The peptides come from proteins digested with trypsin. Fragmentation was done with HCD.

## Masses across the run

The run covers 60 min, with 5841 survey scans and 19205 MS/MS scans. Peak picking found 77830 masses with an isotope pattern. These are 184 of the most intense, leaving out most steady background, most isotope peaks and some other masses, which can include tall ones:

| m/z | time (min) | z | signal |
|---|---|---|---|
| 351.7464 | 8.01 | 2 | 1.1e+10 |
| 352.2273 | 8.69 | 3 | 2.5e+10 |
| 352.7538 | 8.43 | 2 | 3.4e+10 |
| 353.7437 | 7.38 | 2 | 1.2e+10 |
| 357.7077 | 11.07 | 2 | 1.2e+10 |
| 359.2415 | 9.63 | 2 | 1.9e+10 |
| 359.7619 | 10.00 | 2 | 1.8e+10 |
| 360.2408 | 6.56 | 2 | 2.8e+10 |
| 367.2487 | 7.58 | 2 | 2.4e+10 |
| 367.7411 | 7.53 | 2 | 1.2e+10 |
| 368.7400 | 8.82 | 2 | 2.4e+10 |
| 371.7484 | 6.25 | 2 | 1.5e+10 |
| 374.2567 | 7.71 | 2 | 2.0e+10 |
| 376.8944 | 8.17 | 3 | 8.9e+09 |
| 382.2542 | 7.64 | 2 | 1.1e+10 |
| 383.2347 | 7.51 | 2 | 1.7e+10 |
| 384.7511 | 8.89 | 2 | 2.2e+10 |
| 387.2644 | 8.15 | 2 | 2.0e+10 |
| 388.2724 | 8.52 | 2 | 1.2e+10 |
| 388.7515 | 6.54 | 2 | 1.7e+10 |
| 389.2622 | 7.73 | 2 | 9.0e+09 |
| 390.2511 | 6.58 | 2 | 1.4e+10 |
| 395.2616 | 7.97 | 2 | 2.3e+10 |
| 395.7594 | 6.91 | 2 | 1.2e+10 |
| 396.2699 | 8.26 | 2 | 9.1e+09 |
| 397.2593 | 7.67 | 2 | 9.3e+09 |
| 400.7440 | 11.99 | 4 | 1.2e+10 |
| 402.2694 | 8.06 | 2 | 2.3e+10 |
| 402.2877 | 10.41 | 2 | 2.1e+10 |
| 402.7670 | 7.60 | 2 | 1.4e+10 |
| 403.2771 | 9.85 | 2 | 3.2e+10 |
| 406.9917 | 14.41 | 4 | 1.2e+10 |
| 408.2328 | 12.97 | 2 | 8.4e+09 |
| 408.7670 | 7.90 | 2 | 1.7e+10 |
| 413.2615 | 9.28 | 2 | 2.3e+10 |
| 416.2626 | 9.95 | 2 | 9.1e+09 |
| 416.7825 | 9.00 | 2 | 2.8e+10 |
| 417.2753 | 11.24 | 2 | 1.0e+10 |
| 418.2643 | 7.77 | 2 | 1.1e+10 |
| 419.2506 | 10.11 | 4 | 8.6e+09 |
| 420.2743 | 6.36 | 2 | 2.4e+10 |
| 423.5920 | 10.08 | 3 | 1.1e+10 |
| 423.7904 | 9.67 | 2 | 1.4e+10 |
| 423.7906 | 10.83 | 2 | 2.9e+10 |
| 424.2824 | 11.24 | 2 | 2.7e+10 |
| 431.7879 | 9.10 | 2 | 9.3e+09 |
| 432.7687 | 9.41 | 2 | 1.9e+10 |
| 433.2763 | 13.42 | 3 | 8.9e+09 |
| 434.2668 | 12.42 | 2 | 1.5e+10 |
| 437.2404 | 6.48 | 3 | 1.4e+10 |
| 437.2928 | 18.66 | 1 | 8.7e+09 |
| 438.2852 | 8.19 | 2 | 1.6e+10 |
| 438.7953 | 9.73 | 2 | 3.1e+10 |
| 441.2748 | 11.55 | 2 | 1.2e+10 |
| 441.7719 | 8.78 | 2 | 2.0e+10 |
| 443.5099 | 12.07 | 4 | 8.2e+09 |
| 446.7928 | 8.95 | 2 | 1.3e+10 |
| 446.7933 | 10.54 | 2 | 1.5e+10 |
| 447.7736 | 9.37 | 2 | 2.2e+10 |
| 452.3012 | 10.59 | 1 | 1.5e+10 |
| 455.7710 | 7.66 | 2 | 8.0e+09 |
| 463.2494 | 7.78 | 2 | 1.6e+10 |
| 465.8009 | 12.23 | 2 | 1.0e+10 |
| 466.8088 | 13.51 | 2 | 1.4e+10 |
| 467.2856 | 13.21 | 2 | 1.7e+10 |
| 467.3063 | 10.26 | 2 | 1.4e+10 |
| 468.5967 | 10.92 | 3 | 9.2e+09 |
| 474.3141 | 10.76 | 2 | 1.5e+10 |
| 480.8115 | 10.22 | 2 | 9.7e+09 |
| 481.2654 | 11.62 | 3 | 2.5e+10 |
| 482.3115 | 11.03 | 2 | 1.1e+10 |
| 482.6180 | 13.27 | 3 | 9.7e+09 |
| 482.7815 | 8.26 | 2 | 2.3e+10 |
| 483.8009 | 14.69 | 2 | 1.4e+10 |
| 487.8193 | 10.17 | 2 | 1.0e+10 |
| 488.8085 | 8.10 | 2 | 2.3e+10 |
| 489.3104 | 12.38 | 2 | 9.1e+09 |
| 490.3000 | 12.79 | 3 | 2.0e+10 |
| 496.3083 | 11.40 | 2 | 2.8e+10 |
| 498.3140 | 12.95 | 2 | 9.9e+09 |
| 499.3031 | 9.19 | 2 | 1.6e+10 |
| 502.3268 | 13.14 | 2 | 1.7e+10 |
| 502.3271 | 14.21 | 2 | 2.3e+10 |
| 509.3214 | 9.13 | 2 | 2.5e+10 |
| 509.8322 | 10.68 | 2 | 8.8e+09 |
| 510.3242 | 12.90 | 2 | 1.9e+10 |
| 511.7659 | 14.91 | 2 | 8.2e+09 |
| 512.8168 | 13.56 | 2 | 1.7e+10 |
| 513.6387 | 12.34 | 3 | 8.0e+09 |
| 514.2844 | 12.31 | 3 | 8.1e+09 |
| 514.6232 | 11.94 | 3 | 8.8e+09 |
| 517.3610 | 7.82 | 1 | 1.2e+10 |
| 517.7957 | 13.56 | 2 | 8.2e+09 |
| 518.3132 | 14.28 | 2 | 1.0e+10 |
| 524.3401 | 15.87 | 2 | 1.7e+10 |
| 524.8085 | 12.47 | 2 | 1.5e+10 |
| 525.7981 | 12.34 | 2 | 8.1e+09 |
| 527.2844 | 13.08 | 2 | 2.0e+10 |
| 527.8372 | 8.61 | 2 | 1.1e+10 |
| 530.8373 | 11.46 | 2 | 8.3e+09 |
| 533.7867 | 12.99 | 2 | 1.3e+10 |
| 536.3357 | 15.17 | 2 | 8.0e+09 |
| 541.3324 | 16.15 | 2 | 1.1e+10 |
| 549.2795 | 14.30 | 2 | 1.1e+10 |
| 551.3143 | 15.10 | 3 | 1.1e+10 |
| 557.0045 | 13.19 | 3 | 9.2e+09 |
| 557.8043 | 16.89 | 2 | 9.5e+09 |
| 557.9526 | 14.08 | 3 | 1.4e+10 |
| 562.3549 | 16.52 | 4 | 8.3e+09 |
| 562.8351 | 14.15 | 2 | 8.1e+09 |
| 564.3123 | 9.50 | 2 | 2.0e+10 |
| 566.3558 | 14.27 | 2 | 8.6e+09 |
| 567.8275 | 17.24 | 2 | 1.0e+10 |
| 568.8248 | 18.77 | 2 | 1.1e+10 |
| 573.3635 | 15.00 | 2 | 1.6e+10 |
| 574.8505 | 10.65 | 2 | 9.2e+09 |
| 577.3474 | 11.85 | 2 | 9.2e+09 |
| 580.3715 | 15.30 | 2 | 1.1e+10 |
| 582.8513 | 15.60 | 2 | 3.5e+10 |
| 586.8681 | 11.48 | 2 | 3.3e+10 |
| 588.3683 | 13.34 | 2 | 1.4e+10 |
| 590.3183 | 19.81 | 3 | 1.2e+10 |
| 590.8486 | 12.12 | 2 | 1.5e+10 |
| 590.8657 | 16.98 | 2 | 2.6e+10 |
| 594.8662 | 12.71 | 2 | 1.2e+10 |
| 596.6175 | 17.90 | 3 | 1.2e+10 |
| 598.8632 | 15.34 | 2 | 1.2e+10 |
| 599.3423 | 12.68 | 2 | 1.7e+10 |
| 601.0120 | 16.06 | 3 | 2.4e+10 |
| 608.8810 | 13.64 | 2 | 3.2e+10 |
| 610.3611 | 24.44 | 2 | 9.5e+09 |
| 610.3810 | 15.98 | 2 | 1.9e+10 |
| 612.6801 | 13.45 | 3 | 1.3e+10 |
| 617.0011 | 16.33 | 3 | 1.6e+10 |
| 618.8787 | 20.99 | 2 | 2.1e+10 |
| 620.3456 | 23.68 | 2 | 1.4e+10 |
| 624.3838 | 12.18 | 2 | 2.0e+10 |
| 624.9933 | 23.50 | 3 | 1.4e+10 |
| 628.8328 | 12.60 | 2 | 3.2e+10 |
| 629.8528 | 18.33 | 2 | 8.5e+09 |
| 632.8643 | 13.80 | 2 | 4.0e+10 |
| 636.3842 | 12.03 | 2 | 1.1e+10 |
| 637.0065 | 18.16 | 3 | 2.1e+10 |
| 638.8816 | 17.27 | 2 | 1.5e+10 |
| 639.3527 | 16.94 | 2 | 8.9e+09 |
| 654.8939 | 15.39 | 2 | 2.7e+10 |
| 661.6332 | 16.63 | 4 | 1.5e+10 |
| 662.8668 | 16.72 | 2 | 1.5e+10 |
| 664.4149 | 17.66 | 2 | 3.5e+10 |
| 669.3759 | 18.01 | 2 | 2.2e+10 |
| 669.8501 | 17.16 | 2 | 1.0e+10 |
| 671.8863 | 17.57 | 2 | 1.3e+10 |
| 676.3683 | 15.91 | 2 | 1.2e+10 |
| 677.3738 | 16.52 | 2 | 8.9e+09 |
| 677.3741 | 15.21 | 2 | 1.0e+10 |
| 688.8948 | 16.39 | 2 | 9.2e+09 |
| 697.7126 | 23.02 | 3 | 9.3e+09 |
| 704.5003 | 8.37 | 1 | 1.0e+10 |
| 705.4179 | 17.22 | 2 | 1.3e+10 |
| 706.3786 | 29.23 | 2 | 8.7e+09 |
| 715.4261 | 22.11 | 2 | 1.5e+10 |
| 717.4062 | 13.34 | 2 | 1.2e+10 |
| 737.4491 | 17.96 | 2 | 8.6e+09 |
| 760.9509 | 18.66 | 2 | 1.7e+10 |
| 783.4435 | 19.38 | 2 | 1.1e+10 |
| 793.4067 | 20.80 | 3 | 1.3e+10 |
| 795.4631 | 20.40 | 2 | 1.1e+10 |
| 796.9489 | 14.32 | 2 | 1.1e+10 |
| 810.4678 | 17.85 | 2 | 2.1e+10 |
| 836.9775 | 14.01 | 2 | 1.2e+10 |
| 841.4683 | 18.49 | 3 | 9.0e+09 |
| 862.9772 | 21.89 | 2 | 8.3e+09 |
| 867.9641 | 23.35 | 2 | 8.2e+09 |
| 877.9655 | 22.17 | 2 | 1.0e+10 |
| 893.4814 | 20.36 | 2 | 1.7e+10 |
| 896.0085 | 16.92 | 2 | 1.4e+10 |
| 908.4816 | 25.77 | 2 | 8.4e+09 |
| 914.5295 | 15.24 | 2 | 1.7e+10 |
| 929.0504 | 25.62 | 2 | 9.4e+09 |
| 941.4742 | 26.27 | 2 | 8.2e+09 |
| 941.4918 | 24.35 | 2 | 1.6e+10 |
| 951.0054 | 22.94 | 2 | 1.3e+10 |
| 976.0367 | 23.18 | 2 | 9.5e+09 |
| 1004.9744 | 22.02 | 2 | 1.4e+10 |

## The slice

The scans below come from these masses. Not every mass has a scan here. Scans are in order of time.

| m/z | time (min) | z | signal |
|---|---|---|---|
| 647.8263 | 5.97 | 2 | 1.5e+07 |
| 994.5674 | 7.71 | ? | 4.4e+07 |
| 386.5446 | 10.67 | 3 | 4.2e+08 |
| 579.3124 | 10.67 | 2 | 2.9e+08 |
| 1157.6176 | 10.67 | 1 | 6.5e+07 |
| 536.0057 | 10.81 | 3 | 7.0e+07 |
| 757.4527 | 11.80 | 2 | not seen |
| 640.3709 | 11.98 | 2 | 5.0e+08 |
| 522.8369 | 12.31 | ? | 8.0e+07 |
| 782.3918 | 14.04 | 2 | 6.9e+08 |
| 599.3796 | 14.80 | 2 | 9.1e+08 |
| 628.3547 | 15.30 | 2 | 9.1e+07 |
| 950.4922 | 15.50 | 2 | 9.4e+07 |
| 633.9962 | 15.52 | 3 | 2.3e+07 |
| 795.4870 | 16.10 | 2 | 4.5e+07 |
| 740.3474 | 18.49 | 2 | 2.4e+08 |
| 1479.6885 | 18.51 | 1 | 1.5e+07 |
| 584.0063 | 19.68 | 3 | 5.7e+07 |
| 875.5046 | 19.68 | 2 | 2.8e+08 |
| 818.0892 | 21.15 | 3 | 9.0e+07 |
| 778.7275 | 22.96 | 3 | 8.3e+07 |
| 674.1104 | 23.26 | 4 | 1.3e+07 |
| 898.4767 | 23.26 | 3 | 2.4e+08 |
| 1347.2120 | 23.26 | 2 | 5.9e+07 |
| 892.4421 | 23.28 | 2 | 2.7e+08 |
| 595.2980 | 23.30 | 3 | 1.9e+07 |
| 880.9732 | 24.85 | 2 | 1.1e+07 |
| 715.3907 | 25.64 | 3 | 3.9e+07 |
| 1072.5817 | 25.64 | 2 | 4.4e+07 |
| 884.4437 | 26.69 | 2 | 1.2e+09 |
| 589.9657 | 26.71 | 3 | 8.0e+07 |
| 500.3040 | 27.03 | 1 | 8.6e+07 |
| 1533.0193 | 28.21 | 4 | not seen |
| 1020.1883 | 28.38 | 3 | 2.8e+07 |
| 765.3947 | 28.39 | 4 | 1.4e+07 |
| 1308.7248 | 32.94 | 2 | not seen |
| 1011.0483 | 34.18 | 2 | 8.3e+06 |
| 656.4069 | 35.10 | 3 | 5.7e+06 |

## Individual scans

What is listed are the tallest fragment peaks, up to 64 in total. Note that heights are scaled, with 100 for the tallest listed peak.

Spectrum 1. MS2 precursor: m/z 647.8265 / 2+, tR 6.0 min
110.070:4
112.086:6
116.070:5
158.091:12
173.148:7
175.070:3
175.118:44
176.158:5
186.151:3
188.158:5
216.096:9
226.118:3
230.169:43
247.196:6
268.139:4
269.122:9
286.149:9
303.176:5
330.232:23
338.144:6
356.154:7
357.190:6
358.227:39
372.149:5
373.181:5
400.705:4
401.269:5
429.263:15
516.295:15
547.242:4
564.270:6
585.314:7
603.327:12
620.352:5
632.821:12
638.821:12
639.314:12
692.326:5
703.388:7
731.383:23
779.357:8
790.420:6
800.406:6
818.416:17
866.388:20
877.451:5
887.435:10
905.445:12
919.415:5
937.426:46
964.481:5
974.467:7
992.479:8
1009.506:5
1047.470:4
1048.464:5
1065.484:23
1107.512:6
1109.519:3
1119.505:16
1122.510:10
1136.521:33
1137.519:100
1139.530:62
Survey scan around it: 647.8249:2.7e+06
Ions assigned:
112.086 Imm-R-NH3
158.091 y1-NH3
175.070 internal-SS
175.118 y1
216.096 internal-SQ
230.169 cleaved tag
286.149 y2-NH3
303.176 y2
330.232 a1
358.227 b1
373.181 y3-NH3
401.269 a2
429.263 b2
516.295 b3
547.242 y5-NH3
564.270 y5
585.314 b4-H2O
603.327 b4
638.821 prec-H2O++
639.314 prec-NH3++
692.326 y6
703.388 a5
731.383 b5
779.357 y7
790.420 a6
800.406 b6-H2O
818.416 b6
866.388 y8
877.451 a7
887.435 b7-H2O
905.445 b7
919.415 y9-H2O
937.426 y9
964.481 a8
974.467 b8-H2O
992.479 b8
Sequences that fit:
* [+229.1629]-QASSQSSSQR [99%]

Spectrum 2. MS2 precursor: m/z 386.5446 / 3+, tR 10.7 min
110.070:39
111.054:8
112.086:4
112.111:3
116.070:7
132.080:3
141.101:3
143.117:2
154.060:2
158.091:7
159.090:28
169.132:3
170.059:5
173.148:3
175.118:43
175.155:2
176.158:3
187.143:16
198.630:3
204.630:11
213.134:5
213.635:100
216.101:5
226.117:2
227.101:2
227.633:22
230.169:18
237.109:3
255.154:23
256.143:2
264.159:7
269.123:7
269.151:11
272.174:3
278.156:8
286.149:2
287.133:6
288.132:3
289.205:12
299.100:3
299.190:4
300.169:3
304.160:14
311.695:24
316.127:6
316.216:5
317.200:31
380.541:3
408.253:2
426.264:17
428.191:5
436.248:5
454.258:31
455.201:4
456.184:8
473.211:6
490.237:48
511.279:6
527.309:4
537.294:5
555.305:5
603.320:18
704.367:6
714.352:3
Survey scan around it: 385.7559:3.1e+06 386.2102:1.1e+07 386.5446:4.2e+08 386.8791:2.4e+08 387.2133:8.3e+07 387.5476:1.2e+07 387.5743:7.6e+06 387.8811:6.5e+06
Ions assigned:
110.070 Imm-H
112.086 Imm-R-NH3
158.091 y1-NH3
159.090 Imm-W
175.118 y1
227.633 b2++
230.169 cleaved tag
237.109 y3-NH3++
269.151 b3-H2O++
272.174 internal-IW-CO
278.156 b3++
286.149 y2-H2O
287.133 y2-NH3
288.132 internal-WE-CO
289.205 a1
300.169 internal-IW
304.160 y2
316.127 internal-WE
317.200 b1
380.541 prec-H2O+++
426.264 a2
436.248 b2-H2O
454.258 b2
473.211 y3-NH3
490.237 y3
527.309 a3
537.294 b3-H2O
555.305 b3
603.320 y4
704.367 y5
Sequences that fit:
* [+229.1629]-SHTIWER [99%]

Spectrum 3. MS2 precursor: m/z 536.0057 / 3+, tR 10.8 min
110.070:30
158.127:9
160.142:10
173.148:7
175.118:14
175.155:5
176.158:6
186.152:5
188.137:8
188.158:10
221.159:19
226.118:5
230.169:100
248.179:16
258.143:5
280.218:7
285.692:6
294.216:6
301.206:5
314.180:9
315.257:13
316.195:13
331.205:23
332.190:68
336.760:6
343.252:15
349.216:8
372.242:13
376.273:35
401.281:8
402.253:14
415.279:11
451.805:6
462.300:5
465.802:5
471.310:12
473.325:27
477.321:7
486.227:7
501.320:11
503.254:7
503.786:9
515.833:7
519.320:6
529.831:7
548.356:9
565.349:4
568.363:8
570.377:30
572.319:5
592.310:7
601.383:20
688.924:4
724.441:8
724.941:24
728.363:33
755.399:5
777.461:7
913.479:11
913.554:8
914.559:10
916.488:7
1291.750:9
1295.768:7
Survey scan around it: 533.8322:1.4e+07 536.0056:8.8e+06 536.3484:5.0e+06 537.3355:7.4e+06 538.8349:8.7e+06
Ions assigned:
230.169 cleaved tag
294.216 b1++
376.273 y1
415.279 b3++
465.802 b4++
477.321 y2
529.831 b5++
548.356 y3
565.349 b6++
777.461 y5
Sequences that fit:
* [+229.1629]-K[+229.1629]LETQATK[+229.1629] [90%]

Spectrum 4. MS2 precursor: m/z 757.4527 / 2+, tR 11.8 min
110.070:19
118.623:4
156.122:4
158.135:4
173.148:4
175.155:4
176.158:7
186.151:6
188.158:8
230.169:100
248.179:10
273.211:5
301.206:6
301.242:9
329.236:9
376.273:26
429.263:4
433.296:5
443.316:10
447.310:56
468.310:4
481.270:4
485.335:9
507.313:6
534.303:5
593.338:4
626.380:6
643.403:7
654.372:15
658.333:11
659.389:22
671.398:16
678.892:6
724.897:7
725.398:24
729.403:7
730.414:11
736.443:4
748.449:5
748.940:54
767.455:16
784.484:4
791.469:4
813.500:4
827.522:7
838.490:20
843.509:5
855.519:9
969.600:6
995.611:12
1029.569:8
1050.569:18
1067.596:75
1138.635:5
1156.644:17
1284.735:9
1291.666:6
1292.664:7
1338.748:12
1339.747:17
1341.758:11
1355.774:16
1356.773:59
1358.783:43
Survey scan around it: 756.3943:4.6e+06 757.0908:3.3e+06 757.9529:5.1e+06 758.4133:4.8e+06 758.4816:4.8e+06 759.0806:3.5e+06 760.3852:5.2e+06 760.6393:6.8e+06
Ions assigned:
230.169 cleaved tag
301.242 a1
329.236 b1
376.273 y1
447.310 y2
468.310 b2-NH3
485.335 b2
534.303 b8++
593.338 y9++
643.403 a4
654.372 b4-NH3
659.389 y4
671.398 b4
748.449 prec-H2O++
748.940 prec-NH3++
767.455 b5-NH3
784.484 b5
827.522 a6
838.490 b6-NH3
843.509 y6
855.519 b6
1029.569 y8
1050.569 b8-NH3
1067.596 b8
1138.635 b9
Sequences that fit:
* [+229.1629]-VRGELAPDAK[+229.1629] [99%]

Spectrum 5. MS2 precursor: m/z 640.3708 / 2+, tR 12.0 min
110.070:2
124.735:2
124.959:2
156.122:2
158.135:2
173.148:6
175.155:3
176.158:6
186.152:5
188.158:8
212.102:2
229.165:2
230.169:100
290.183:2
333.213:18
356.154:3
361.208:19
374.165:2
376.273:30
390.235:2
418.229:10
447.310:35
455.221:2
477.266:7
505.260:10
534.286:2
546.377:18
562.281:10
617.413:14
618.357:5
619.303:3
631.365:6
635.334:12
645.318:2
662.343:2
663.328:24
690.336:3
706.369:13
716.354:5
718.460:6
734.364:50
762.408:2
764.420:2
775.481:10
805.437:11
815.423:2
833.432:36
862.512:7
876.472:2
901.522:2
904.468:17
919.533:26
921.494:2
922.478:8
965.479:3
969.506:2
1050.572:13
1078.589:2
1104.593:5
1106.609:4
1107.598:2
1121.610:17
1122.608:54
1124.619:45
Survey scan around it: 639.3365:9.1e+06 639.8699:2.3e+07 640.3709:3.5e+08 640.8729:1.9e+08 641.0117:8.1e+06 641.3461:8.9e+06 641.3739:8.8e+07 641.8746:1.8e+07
Ions assigned:
230.169 cleaved tag
333.213 a1
361.208 b1
376.273 y1
390.235 a2
418.229 b2
447.310 y2
477.266 a3
505.260 b3
534.286 a4
546.377 y3
562.281 b4
617.413 y4
631.365 prec-H2O++
635.334 a5
645.318 b5-H2O
663.328 b5
706.369 a6
716.354 b6-H2O
718.460 y5
734.364 b6
775.481 y6
805.437 a7
815.423 b7-H2O
833.432 b7
862.512 y7
876.472 a8
901.522 y8-H2O
904.468 b8
919.533 y8
Sequences that fit:
* [+229.1629]-MGSGTAVAK[+229.1629] [99%]

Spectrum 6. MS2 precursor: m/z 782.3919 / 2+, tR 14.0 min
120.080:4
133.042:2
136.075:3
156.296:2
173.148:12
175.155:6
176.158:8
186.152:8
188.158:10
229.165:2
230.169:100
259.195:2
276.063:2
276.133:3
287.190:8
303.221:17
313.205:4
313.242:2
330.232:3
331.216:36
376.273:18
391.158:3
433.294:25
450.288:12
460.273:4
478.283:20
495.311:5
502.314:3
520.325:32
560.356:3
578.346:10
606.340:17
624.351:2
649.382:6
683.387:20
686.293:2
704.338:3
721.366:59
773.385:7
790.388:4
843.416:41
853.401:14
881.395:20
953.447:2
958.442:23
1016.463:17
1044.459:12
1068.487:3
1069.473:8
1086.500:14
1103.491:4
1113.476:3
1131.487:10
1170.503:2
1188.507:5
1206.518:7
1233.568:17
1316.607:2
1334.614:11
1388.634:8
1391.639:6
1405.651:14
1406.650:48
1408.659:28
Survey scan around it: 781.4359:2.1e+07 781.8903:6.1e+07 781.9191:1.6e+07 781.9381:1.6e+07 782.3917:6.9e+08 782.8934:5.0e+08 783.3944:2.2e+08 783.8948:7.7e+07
Ions assigned:
120.080 Imm-F
133.042 Imm-C(cam)
136.075 Imm-Y
230.169 cleaved tag
276.063 internal-DC[+57.0215]
276.133 internal-FQ
303.221 a1
331.216 b1
376.273 y1
391.158 internal-FQD
433.294 y2
450.288 a2
460.273 b2-H2O
478.283 b2
502.314 y3-H2O
520.325 y3
578.346 a3
606.340 b3
683.387 y4
704.338 b4-NH3
721.366 b4
773.385 prec-H2O++
843.416 y5
853.401 a5
881.395 b5
958.442 y6
1016.463 a6
1044.459 b6
1068.487 y7-H2O
1069.473 y7-NH3
1086.500 y7
1103.491 a7
1113.476 b7-H2O
1131.487 b7
1170.503 b8-H2O
1188.507 b8
1233.568 y8
Sequences that fit:
* [+229.1629]-TFQDC[+57.0215]YSGK[+229.1629] [99%]

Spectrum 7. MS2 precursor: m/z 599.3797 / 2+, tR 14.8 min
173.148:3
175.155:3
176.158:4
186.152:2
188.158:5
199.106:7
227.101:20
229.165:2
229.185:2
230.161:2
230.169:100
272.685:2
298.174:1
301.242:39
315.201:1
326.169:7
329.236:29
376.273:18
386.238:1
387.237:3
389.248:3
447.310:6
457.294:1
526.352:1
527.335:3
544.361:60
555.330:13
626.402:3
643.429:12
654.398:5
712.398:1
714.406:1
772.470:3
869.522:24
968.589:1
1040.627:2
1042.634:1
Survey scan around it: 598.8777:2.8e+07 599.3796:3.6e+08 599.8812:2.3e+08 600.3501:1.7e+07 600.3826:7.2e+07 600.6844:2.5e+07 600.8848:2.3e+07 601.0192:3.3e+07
Ions assigned:
199.106 internal-PE-CO
227.101 internal-PE
230.169 cleaved tag
301.242 a1
326.169 internal-PEV
329.236 b1
376.273 y1
447.310 y2
526.352 y3-H2O
527.335 a3
544.361 y3
555.330 b3
626.402 y4-NH3
643.429 y4
654.398 b4
772.470 y5
869.522 y6
Sequences that fit:
* [+229.1629]-VPEVPAK[+229.1629] [99%]

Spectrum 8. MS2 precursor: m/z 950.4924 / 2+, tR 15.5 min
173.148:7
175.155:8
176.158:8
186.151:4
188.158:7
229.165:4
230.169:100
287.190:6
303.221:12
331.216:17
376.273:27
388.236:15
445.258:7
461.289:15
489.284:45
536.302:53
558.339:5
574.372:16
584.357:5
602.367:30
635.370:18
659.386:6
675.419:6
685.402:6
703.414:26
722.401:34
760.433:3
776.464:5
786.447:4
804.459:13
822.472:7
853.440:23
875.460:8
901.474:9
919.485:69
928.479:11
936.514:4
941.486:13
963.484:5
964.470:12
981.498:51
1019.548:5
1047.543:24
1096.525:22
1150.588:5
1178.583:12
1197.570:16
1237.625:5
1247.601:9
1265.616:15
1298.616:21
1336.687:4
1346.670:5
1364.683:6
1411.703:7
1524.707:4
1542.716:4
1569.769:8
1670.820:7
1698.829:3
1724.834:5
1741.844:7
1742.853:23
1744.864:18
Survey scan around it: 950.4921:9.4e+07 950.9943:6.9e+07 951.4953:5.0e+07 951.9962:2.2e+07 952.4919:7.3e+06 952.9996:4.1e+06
Ions assigned:
230.169 cleaved tag
303.221 a1
331.216 b1
376.273 y1
388.236 b2
461.289 a3
489.284 b3
536.302 y2
574.372 a4
584.357 b4-H2O
602.367 b4
635.370 y3
675.419 a5
685.402 b5-H2O
703.414 b5
722.401 y4
776.464 a6
786.447 b6-H2O
804.459 b6
853.440 y5
901.474 b7-H2O
919.485 b7
941.486 prec-H2O++
963.484 y6-H2O
964.470 y6-NH3
981.498 y6
1019.548 a8
1047.543 b8
1096.525 y7
1150.588 a9
1178.583 b9
1197.570 y8
1237.625 a10
1247.601 b10-H2O
1265.616 b10
1298.616 y9
1336.687 a11
1346.670 b11-H2O
1364.683 b11
1411.703 y10
1524.707 b12
1569.769 y12
Sequences that fit:
* [+229.1629]-TGTLTTN[+0.9840]QMSVC[+57.0215]K[+229.1629] [99%]

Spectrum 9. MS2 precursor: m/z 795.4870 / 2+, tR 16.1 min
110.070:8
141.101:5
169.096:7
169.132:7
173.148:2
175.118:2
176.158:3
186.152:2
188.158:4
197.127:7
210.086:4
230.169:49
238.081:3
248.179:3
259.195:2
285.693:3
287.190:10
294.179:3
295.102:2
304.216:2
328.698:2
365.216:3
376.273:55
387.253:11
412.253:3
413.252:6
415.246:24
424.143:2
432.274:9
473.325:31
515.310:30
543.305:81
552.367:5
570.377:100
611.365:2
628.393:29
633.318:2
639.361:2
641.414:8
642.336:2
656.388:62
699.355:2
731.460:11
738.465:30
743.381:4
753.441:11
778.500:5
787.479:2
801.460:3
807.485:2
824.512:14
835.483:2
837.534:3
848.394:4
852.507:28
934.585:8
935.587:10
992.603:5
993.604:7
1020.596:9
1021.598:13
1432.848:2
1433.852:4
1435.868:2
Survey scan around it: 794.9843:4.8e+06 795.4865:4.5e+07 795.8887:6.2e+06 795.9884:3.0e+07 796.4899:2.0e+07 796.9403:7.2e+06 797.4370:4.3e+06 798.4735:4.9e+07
Ions assigned:
141.101 internal-PA-CO
169.096 internal-PA
169.132 internal-PV-CO
197.127 internal-PV
230.169 cleaved tag
259.195 a1
287.190 b1
294.179 internal-PVP
365.216 internal-PVPA
376.273 y1
387.253 a2
415.246 b2
473.325 y2
515.310 a3
543.305 b3
552.367 y3-H2O
570.377 y3
628.393 a4
639.361 b4-NH3
641.414 y4
656.388 b4
738.465 y5
753.441 b5
824.512 a6
835.483 b6-NH3
837.534 y6
852.507 b6
934.585 y7
992.603 a8
1020.596 b8
Sequences that fit:
* [+229.1629]-GQQLPVPAPPK[+229.1629] [99%]

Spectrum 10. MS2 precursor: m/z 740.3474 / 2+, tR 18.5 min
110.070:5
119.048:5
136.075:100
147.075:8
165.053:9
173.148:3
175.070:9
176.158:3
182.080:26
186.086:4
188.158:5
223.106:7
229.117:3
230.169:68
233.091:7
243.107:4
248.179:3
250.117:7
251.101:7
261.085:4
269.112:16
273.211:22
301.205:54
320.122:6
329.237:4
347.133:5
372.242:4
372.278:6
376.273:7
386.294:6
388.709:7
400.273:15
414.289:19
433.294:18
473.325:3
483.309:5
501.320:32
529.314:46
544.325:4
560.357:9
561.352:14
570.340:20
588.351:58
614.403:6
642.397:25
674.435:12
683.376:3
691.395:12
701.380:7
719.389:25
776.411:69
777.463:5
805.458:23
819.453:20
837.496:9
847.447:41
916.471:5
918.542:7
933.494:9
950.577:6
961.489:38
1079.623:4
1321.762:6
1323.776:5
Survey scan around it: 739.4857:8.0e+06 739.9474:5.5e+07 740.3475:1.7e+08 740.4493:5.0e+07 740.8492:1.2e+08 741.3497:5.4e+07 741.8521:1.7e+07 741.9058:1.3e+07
Ions assigned:
136.075 Imm-Y
147.075 internal-SS-CO
175.070 internal-SS
182.080 y1
186.086 internal-AN
230.169 cleaved tag
243.107 internal-GAN
251.101 y2-H2O
269.112 y2
273.211 a1
301.205 b1
347.133 internal-SMGA
386.294 a2
414.289 b2
473.325 a3
483.309 b3-H2O
501.320 b3
560.357 a4
570.340 b4-H2O
588.351 b4
691.395 a5
701.380 b5-H2O
719.389 b5
776.411 b6
819.453 a7
847.447 b7
933.494 a8
961.489 b8
Sequences that fit:
* [+229.1629]-ALSSMGANYSSY [99%]

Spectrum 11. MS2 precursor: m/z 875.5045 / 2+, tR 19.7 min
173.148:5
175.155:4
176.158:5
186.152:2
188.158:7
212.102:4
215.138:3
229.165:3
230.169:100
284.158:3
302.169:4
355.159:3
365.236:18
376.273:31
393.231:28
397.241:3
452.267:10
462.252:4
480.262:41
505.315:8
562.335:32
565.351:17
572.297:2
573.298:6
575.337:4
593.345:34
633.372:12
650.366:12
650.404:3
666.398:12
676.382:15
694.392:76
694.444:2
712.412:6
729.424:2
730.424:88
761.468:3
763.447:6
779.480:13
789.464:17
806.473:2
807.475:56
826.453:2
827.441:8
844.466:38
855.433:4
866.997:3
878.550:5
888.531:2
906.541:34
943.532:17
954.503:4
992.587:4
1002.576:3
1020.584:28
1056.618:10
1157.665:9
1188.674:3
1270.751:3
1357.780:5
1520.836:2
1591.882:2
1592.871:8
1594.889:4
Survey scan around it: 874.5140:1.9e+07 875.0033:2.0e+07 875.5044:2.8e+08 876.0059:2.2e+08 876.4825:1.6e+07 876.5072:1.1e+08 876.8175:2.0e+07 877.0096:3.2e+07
Ions assigned:
212.102 internal-NP
215.138 internal-LT
230.169 cleaved tag
284.158 internal-SLT-H2O
302.169 internal-SLT
355.159 internal-PAGE
365.236 a1
376.273 y1
393.231 b1
452.267 a2
462.252 b2-H2O
480.262 b2
505.315 y2
562.335 y3
565.351 a3
575.337 b3-H2O
593.345 b3
633.372 y4
666.398 a4
676.382 b4-H2O
694.392 b4
712.412 y5-H2O
730.424 y5
779.480 a5
789.464 b5-H2O
807.475 b5
826.453 y6-H2O
827.441 y6-NH3
844.466 y6
866.997 prec-NH3++
878.550 a6
888.531 b6-H2O
906.541 b6
943.532 y7
992.587 a7
1002.576 b7-H2O
1020.584 b7
1056.618 y8
1157.665 y9
1188.674 b9
1270.751 y10
1357.780 y11
Sequences that fit:
* [+229.1629]-YSLTLVNPAGEK[+229.1629] [99%]

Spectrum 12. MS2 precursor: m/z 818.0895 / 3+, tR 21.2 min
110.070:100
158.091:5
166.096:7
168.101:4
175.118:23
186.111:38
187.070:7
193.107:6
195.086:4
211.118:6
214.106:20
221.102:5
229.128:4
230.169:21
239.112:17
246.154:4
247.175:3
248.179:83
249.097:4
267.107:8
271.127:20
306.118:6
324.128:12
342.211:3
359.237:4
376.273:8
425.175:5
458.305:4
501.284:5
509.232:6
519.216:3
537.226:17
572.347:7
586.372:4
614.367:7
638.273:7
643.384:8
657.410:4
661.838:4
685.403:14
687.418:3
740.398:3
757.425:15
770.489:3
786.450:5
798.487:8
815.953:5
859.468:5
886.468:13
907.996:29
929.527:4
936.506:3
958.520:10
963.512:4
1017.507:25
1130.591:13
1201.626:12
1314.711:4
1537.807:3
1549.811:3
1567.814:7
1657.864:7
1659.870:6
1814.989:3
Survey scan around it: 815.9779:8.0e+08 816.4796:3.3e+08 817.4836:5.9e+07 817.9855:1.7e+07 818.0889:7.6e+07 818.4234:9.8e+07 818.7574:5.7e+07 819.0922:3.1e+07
Ions assigned: none made
Sequences that fit: none found

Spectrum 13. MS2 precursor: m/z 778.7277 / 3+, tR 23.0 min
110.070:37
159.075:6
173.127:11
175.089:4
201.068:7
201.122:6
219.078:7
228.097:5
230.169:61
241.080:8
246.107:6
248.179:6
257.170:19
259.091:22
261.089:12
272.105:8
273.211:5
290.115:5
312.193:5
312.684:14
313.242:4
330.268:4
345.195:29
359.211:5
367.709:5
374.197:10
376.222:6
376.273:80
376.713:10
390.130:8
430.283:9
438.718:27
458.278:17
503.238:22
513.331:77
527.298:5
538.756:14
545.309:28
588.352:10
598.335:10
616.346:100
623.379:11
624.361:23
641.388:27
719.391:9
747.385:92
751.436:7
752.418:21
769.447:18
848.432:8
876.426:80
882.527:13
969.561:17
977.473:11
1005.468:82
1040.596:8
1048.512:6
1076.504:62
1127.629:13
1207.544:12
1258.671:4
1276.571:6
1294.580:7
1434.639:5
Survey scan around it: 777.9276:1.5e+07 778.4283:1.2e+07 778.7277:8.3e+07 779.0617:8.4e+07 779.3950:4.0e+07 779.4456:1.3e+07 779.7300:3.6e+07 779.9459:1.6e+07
Ions assigned:
110.070 Imm-H
159.075 internal-SA
173.127 internal-IS-CO
201.068 internal-MS-H2O
201.122 internal-IS
219.078 internal-MS
228.097 internal-SAS-H2O
230.169 cleaved tag
241.080 internal-EE-H2O
246.107 internal-SAS
257.170 y2++
259.091 internal-EE
261.089 internal-ME
272.105 internal-SAM-H2O
290.115 internal-SAM
312.684 y3-NH3++
345.195 b1
376.273 y1
376.713 y4-NH3++
390.130 internal-MEE
430.283 a2
458.278 b2
513.331 y2
527.298 b3-H2O
545.309 b3
588.352 a4
598.335 b4-H2O
616.346 b4
623.379 y3-H2O
624.361 y3-NH3
641.388 y3
719.391 a5
747.385 b5
751.436 y4-H2O
752.418 y4-NH3
769.447 y4
848.432 a6
876.426 b6
882.527 y5
969.561 y6
977.473 a7
1005.468 b7
1040.596 y7
1048.512 a8
1076.504 b8
1127.629 y8
1207.544 b9
1258.671 y9
1276.571 b10-H2O
1294.580 b10
1434.639 b12-H2O
Sequences that fit:
* [+229.1629]-DISAMEEAMSASLQQHK[+229.1629] [99%]

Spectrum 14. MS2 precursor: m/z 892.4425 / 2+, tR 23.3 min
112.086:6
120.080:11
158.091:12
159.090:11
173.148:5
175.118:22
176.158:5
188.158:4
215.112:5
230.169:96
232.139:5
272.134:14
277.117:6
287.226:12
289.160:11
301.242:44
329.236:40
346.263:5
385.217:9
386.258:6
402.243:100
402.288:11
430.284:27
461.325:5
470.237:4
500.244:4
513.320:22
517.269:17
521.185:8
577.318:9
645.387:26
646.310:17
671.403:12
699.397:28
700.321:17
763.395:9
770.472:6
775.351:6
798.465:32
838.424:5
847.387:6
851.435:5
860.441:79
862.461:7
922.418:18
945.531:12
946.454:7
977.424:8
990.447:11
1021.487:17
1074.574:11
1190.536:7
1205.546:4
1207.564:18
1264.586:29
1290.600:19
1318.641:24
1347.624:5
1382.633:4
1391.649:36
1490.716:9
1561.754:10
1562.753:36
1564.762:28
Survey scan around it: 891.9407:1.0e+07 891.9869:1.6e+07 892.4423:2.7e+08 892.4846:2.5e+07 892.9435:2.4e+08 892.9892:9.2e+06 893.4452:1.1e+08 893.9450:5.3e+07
Ions assigned:
112.086 Imm-R-NH3
120.080 Imm-F
158.091 y1-NH3
159.090 Imm-W
175.118 y1
215.112 y2-NH3
230.169 cleaved tag
232.139 y2
272.134 y3-NH3
277.117 internal-FE
289.160 y3
301.242 a1
329.236 b1
385.217 y4-NH3
402.243 y4
402.288 a2
430.284 b2
500.244 y5-NH3
513.320 b3-CH4SO
517.269 y5
521.185 internal-FEED
577.318 b3
646.310 y6
699.397 b4-CH4SO
763.395 b4
775.351 y7
798.465 b5-CH4SO
860.441 prec-CH4SO++
862.461 b5
922.418 y8
945.531 b6-CH4SO
1021.487 y9
1074.574 b7-CH4SO
1190.536 y10-NH3
1207.564 y10
1290.600 y11-CH4SO
1318.641 b9-CH4SO
1382.633 b9
1391.649 y12-CH4SO
Sequences that fit:
* [+229.1629]-VTM[+15.9949]WVFEEDIGGR [99%]

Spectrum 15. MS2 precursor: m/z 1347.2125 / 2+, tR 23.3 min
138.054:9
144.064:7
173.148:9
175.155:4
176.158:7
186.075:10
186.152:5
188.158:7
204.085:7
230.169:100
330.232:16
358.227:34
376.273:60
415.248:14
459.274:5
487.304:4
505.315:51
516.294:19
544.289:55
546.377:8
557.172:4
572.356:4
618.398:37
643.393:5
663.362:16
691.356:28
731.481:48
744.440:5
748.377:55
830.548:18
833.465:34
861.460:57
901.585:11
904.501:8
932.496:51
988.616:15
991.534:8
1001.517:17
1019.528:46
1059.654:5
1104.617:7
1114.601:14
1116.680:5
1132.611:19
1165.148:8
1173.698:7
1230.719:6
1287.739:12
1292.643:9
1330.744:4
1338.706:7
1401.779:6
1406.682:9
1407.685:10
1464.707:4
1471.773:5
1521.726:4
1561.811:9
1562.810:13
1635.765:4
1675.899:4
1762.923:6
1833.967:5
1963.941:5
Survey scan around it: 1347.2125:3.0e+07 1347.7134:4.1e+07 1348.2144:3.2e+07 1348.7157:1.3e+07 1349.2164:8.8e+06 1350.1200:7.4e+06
Ions assigned:
230.169 cleaved tag
330.232 a1
358.227 b1
376.273 y1
415.248 b2
487.304 y2-H2O
505.315 y2
516.294 a3
544.289 b3
618.398 y3
663.362 a4
691.356 b4
731.481 y4
748.377 b5
830.548 y5
833.465 a6
861.460 b6
901.585 y6
904.501 a7
932.496 b7
988.616 y7
991.534 a8
1001.517 b8-H2O
1019.528 b8
1059.654 y8
1104.617 a9
1114.601 b9-H2O
1116.680 y9
1132.611 b9
1173.698 y10
1230.719 y11
1287.739 y12
1292.643 b10
1338.706 prec-NH3++
1401.779 y13
1406.682 b11
1407.685 b11 isotope
1561.811 y14
1562.810 y14 isotope
Sequences that fit:
* [+229.1629]-QGEFGLASIC[+57.0215]NGGGGASAVLIEK[+229.1629] [99%]

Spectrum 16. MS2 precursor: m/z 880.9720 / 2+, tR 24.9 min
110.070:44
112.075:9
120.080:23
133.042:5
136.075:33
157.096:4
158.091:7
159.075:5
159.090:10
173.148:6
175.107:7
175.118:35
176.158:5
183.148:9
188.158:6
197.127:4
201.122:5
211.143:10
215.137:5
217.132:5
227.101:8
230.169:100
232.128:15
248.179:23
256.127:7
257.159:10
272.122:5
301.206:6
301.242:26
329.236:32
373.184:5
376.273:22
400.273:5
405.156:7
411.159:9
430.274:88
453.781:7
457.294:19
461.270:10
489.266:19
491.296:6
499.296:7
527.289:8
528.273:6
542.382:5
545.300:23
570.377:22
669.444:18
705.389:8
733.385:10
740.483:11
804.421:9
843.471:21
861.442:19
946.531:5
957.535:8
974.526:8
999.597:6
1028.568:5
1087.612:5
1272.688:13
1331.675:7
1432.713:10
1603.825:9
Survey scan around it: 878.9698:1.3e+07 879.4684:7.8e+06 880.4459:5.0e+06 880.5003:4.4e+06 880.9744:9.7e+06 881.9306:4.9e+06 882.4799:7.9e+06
Ions assigned:
120.080 Imm-F
133.042 Imm-C(cam)
157.096 internal-GV
158.091 y1-NH3
175.118 y1
230.169 cleaved tag
257.159 y2-NH3
272.122 internal-N[+0.9840]GV
301.242 a1
329.236 b1
373.184 internal-PFAG
405.156 internal-C[+57.0215]PF
430.274 y4
461.270 a2
489.266 b2
528.273 y5-NH3
545.300 y5
705.389 a4
733.385 b4
804.421 b5
861.442 b6
946.531 a7
957.535 y9
974.526 b7
1028.568 y10
1087.612 b8
1272.688 y12
1331.675 b10
1432.713 y13
Sequences that fit:
* [+229.1629]-VC[+57.0215]PFAGILEN[+0.9840]GVVR [99%]

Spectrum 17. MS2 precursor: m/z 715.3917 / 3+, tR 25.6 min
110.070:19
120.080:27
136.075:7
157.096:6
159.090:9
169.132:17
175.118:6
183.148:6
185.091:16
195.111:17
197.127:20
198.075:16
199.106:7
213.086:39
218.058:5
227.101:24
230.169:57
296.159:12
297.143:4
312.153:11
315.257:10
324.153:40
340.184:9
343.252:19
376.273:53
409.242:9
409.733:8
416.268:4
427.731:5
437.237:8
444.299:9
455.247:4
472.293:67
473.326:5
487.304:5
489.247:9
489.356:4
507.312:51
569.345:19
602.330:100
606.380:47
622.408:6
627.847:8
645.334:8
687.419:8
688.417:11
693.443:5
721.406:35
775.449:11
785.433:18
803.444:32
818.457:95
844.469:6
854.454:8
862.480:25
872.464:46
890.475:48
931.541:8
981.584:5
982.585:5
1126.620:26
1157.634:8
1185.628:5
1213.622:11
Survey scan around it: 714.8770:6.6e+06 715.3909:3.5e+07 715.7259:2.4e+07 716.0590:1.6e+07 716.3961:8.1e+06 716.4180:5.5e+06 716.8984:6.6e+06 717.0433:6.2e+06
Ions assigned:
120.080 Imm-F
157.096 internal-SP-CO
185.091 internal-SP
195.111 internal-PP
199.106 internal-EP-CO
213.086 internal-PD
227.101 internal-EP
230.169 cleaved tag
312.153 internal-PDV
315.257 a1
324.153 internal-PPE
340.184 internal-PEL
343.252 b1
376.273 y1
409.733 y5++
437.237 internal-PPEL
444.299 a2
472.293 b2
507.312 y2
569.345 b3
606.380 y3
627.847 y9++
721.406 y4
775.449 a5
785.433 b5-H2O
803.444 b5
818.457 y5
862.480 a6
872.464 b6-H2O
890.475 b6
931.541 y6
1157.634 y8
1185.628 a9
1213.622 b9
Sequences that fit:
* [+229.1629]-IEPFSSPPELPDVMK[+229.1629] [99%]

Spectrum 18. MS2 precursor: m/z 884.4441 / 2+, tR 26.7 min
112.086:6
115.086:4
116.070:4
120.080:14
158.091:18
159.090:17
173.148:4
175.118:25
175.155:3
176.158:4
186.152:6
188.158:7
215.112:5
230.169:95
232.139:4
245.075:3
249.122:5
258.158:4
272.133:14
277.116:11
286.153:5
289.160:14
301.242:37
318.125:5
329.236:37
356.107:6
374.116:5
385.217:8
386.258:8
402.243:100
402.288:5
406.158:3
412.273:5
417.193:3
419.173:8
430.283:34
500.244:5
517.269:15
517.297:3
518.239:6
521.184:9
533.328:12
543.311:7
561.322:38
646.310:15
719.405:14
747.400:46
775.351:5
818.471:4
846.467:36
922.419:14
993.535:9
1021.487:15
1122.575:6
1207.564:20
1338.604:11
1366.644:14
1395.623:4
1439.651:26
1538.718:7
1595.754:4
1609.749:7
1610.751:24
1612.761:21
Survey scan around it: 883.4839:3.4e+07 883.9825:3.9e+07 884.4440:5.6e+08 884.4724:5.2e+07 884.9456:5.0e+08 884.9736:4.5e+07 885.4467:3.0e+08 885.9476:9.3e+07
Relative to scan 14, this peptide measures about 16.00 Da lighter. The peaks in common include that scan's y3, y4, y5, y6, y7, y8, y9 and y10. Shifted by that mass: scan 14's b3 to 561.322, b4 to 747.400, b5 to 846.467, b9 to 1366.644.
Ions assigned:
112.086 Imm-R-NH3
120.080 Imm-F
158.091 y1-NH3
159.090 Imm-W
175.118 y1
215.112 y2-NH3
230.169 cleaved tag
232.139 y2
245.075 internal-ED
249.122 internal-FE-CO
258.158 internal-WV-CO
272.133 y3-NH3
277.116 internal-FE
286.153 internal-WV
289.160 y3
301.242 a1
318.125 internal-MW
329.236 b1
356.107 internal-EED-H2O
374.116 internal-EED
385.217 y4-NH3
402.243 y4
402.288 a2
406.158 internal-FEE
412.273 b2-H2O
417.193 internal-MWV
419.173 internal-TMW
430.283 b2
500.244 y5-NH3
517.269 y5
518.239 internal-TMWV
521.184 internal-FEED
533.328 a3
543.311 b3-H2O
561.322 b3
646.310 y6
719.405 a4
747.400 b4
775.351 y7
818.471 a5
846.467 b5
922.419 y8
993.535 b6
1021.487 y9
1122.575 b7
1207.564 y10
1338.604 y11
1366.644 b9
1439.651 y12
Sequences that fit:
* [+229.1629]-VTMWVFEEDIGGR [99%]

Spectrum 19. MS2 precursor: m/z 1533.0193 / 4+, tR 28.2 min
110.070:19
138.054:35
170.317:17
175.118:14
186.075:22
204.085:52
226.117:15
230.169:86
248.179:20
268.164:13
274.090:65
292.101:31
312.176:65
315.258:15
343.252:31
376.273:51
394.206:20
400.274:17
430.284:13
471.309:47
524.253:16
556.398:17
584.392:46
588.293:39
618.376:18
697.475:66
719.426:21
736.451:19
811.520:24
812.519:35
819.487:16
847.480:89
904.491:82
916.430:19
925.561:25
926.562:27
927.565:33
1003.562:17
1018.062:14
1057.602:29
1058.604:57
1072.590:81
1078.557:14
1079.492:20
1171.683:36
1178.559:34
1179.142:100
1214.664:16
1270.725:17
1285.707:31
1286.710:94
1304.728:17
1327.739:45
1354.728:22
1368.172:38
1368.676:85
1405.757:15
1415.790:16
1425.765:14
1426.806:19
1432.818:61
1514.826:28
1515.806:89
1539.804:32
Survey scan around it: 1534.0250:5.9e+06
Ions assigned: none made
Sequences that fit: unassigned

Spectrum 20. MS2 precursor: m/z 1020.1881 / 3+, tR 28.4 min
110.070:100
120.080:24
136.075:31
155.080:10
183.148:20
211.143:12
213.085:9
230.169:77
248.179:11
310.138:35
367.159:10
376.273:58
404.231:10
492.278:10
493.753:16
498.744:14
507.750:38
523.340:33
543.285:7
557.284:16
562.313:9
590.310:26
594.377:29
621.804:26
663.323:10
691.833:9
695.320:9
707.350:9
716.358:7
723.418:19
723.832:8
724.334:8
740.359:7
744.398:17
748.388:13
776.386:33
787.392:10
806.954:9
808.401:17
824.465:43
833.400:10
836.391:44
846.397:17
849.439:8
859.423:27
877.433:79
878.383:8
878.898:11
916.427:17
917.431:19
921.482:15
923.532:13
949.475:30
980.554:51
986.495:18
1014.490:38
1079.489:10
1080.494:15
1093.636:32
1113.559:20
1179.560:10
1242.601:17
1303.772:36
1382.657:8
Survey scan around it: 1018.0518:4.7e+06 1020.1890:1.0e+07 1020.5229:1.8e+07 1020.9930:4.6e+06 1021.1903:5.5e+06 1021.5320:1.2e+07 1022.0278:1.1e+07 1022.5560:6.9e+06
Ions assigned:
110.070 Imm-H
120.080 Imm-F
155.080 internal-GP
183.148 internal-PI-CO
211.143 internal-PI
213.085 internal-PD
230.169 cleaved tag
310.138 internal-PPD
367.159 internal-GPPD
376.273 y1
404.231 b2
498.744 b6-H2O++
507.750 b6++
523.340 y2
557.284 b7++
562.313 a3
590.310 b3
594.377 y3
621.804 b8++
695.320 b9++
723.418 y4
723.832 b10++
724.334 b10++ isotope
748.388 a4
776.386 b4
806.954 y13++
824.465 y5
849.439 a5
859.423 b5-H2O
877.433 b5
923.532 y6
980.554 y7
986.495 a6
1014.490 b6
1093.636 y8
1113.559 b7
1242.601 b8
1303.772 y10
1382.657 b10-CH4SO
Sequences that fit:
* [+229.1629]-SSWWTHVEM[+15.9949]GPPDPILGVTEAFK[+229.1629] [99%]

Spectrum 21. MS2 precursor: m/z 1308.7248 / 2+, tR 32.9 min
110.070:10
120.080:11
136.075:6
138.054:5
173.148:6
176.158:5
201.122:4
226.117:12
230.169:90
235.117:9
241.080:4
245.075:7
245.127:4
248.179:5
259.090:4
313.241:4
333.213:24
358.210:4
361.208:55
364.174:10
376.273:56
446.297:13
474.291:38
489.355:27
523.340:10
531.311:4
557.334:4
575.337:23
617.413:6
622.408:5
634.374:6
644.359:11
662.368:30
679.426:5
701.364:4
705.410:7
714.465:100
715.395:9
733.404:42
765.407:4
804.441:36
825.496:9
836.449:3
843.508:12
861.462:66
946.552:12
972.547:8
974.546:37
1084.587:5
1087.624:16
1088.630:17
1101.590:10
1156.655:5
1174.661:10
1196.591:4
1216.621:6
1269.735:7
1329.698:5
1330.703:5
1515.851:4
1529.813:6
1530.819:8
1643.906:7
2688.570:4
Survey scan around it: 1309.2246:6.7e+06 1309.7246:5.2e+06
Ions assigned:
201.122 internal-IS
226.117 internal-PQ
230.169 cleaved tag
241.080 internal-EE-H2O
245.075 internal-DE
259.090 internal-EE
333.213 a1
361.208 b1
376.273 y1
446.297 a2
474.291 b2
489.355 y2
575.337 b3
617.413 y3
634.374 a4
644.359 b4-H2O
662.368 b4
705.410 a5
714.465 y4
715.395 b5-H2O
733.404 b5
765.407 y11++
804.441 b6
825.496 y5-H2O
843.508 y5
861.462 b7
946.552 a8
972.547 y6
974.546 b8
1087.624 b9
1088.630 b9 isotope
1101.590 y7
1156.655 b10-H2O
1174.661 b10
1216.621 y8
1269.735 b11-H2O
1329.698 y9
1330.703 y9 isotope
1515.851 b13
1529.813 y11
1530.819 y11 isotope
Sequences that fit:
* [+229.1629]-MITSAAGIISLLDEEEPQLK[+229.1629] [99%]

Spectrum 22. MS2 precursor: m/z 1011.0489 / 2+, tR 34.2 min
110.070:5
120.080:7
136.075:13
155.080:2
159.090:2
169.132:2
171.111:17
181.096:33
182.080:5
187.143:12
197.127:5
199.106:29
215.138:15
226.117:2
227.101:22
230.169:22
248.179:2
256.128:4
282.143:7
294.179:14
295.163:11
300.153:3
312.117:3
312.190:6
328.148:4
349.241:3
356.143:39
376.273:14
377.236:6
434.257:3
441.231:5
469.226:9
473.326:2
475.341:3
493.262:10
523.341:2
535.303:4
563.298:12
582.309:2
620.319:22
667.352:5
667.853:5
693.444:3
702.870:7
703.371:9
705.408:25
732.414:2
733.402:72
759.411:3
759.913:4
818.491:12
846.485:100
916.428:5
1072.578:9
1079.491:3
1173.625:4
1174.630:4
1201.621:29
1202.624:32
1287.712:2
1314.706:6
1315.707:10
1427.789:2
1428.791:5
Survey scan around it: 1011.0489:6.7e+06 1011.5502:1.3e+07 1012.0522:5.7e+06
Ions assigned:
120.080 Imm-F
136.075 Imm-Y
171.111 internal-GL
181.096 internal-TP-H2O
182.080 y1
187.143 internal-LT-CO
197.127 internal-LT-H2O
199.106 internal-TP
215.138 internal-LT
227.101 internal-PE
230.169 cleaved tag
282.143 internal-EGL-H2O
294.179 internal-LTP-H2O
295.163 y2
300.153 internal-EGL
312.190 internal-LTP
349.241 a1
356.143 internal-PEE
377.236 b1
434.257 b2
469.226 internal-LPEE
493.262 y4
535.303 a3
563.298 b3
582.309 internal-PEEIL
620.319 b4
705.408 a5
733.402 b5
818.491 a6
846.485 b6
1072.578 b8
1173.625 a9
1174.630 a9 isotope
1201.621 b9
1202.624 b9 isotope
1314.706 b10
1315.707 b10 isotope
1427.789 b11
Sequences that fit:
* [+229.1629]-FGEGLLPEEILTPTLY [99%]

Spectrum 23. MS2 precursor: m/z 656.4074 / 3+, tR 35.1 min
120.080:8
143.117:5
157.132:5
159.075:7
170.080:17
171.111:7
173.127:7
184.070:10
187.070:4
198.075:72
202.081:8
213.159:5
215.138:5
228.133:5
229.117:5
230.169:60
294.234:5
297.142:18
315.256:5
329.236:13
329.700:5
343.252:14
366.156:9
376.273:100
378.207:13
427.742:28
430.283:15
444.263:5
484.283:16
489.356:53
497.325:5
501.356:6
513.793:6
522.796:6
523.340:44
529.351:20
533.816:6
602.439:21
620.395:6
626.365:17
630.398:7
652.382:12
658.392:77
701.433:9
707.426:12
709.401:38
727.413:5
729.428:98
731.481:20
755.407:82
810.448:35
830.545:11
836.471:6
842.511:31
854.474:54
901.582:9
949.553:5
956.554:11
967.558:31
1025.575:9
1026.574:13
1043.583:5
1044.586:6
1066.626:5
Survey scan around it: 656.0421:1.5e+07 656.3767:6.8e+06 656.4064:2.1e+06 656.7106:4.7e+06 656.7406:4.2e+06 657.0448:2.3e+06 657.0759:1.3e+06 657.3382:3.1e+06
Ions assigned:
230.169 cleaved tag
329.236 b1
376.273 y1
489.356 y2
497.325 b3
602.439 y3
626.365 b4
727.413 a5
731.481 y4
755.407 b5
830.545 y5
836.471 b6-H2O
854.474 b6
901.582 y6
949.553 b7-H2O
967.558 b7
1066.626 b8
Sequences that fit:
* [+229.1629]-VPAEEVLVAVELLK[+229.1629] [99%]
Apparently also in the isolation window: [+229.1629]-LSVEALNSLTGEFK[+229.1629], 3+, precursor 656.04. Ions: b2 430.283, y2 523.340, b3 529.351, y3 652.382, b4 658.392, y4 709.401, b5 729.428, y5 810.448, b6 842.511, b7 956.554, b8 1043.583

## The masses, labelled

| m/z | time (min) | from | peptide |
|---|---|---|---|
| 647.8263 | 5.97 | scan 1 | [+229.1629]-QASSQSSSQR |
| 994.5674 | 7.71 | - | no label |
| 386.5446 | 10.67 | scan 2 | [+229.1629]-SHTIWER |
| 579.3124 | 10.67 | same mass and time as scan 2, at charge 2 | [+229.1629]-SHTIWER |
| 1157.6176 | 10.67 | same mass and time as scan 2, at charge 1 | [+229.1629]-SHTIWER |
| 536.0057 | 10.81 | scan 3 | [+229.1629]-K[+229.1629]LETQATK[+229.1629] |
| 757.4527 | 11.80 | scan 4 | [+229.1629]-VRGELAPDAK[+229.1629] |
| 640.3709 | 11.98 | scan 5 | [+229.1629]-MGSGTAVAK[+229.1629] |
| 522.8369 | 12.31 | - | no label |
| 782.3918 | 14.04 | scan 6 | [+229.1629]-TFQDC[+57.0215]YSGK[+229.1629] |
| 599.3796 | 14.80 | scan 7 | [+229.1629]-VPEVPAK[+229.1629] |
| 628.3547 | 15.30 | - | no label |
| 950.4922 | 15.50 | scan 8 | [+229.1629]-TGTLTTN[+0.9840]QMSVC[+57.0215]K[+229.1629] |
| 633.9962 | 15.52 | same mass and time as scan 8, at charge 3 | [+229.1629]-TGTLTTN[+0.9840]QMSVC[+57.0215]K[+229.1629] |
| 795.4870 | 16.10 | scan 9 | [+229.1629]-GQQLPVPAPPK[+229.1629] |
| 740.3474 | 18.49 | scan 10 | [+229.1629]-ALSSMGANYSSY |
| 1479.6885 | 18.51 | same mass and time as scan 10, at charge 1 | [+229.1629]-ALSSMGANYSSY |
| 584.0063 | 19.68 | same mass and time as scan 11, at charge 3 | [+229.1629]-YSLTLVNPAGEK[+229.1629] |
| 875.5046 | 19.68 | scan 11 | [+229.1629]-YSLTLVNPAGEK[+229.1629] |
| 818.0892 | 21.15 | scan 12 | no label |
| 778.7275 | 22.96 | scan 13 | [+229.1629]-DISAMEEAMSASLQQHK[+229.1629] |
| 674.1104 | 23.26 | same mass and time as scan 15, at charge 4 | [+229.1629]-QGEFGLASIC[+57.0215]NGGGGASAVLIEK[+229.1629] |
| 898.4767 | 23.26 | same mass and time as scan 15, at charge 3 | [+229.1629]-QGEFGLASIC[+57.0215]NGGGGASAVLIEK[+229.1629] |
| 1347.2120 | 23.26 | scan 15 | [+229.1629]-QGEFGLASIC[+57.0215]NGGGGASAVLIEK[+229.1629] |
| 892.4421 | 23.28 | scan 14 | [+229.1629]-VTM[+15.9949]WVFEEDIGGR |
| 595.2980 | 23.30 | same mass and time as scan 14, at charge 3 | [+229.1629]-VTM[+15.9949]WVFEEDIGGR |
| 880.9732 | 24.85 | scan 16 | [+229.1629]-VC[+57.0215]PFAGILEN[+0.9840]GVVR |
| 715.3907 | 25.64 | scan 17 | [+229.1629]-IEPFSSPPELPDVMK[+229.1629] |
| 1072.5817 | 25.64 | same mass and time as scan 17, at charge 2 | [+229.1629]-IEPFSSPPELPDVMK[+229.1629] |
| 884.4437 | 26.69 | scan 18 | [+229.1629]-VTMWVFEEDIGGR |
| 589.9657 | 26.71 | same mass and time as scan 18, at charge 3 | [+229.1629]-VTMWVFEEDIGGR |
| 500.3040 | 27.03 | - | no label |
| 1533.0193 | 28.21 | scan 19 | no label |
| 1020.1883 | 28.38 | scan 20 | [+229.1629]-SSWWTHVEM[+15.9949]GPPDPILGVTEAFK[+229.1629] |
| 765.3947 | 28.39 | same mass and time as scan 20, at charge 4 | [+229.1629]-SSWWTHVEM[+15.9949]GPPDPILGVTEAFK[+229.1629] |
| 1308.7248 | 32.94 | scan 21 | [+229.1629]-MITSAAGIISLLDEEEPQLK[+229.1629] |
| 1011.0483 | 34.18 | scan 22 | [+229.1629]-FGEGLLPEEILTPTLY |
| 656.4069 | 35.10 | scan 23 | [+229.1629]-VPAEEVLVAVELLK[+229.1629] |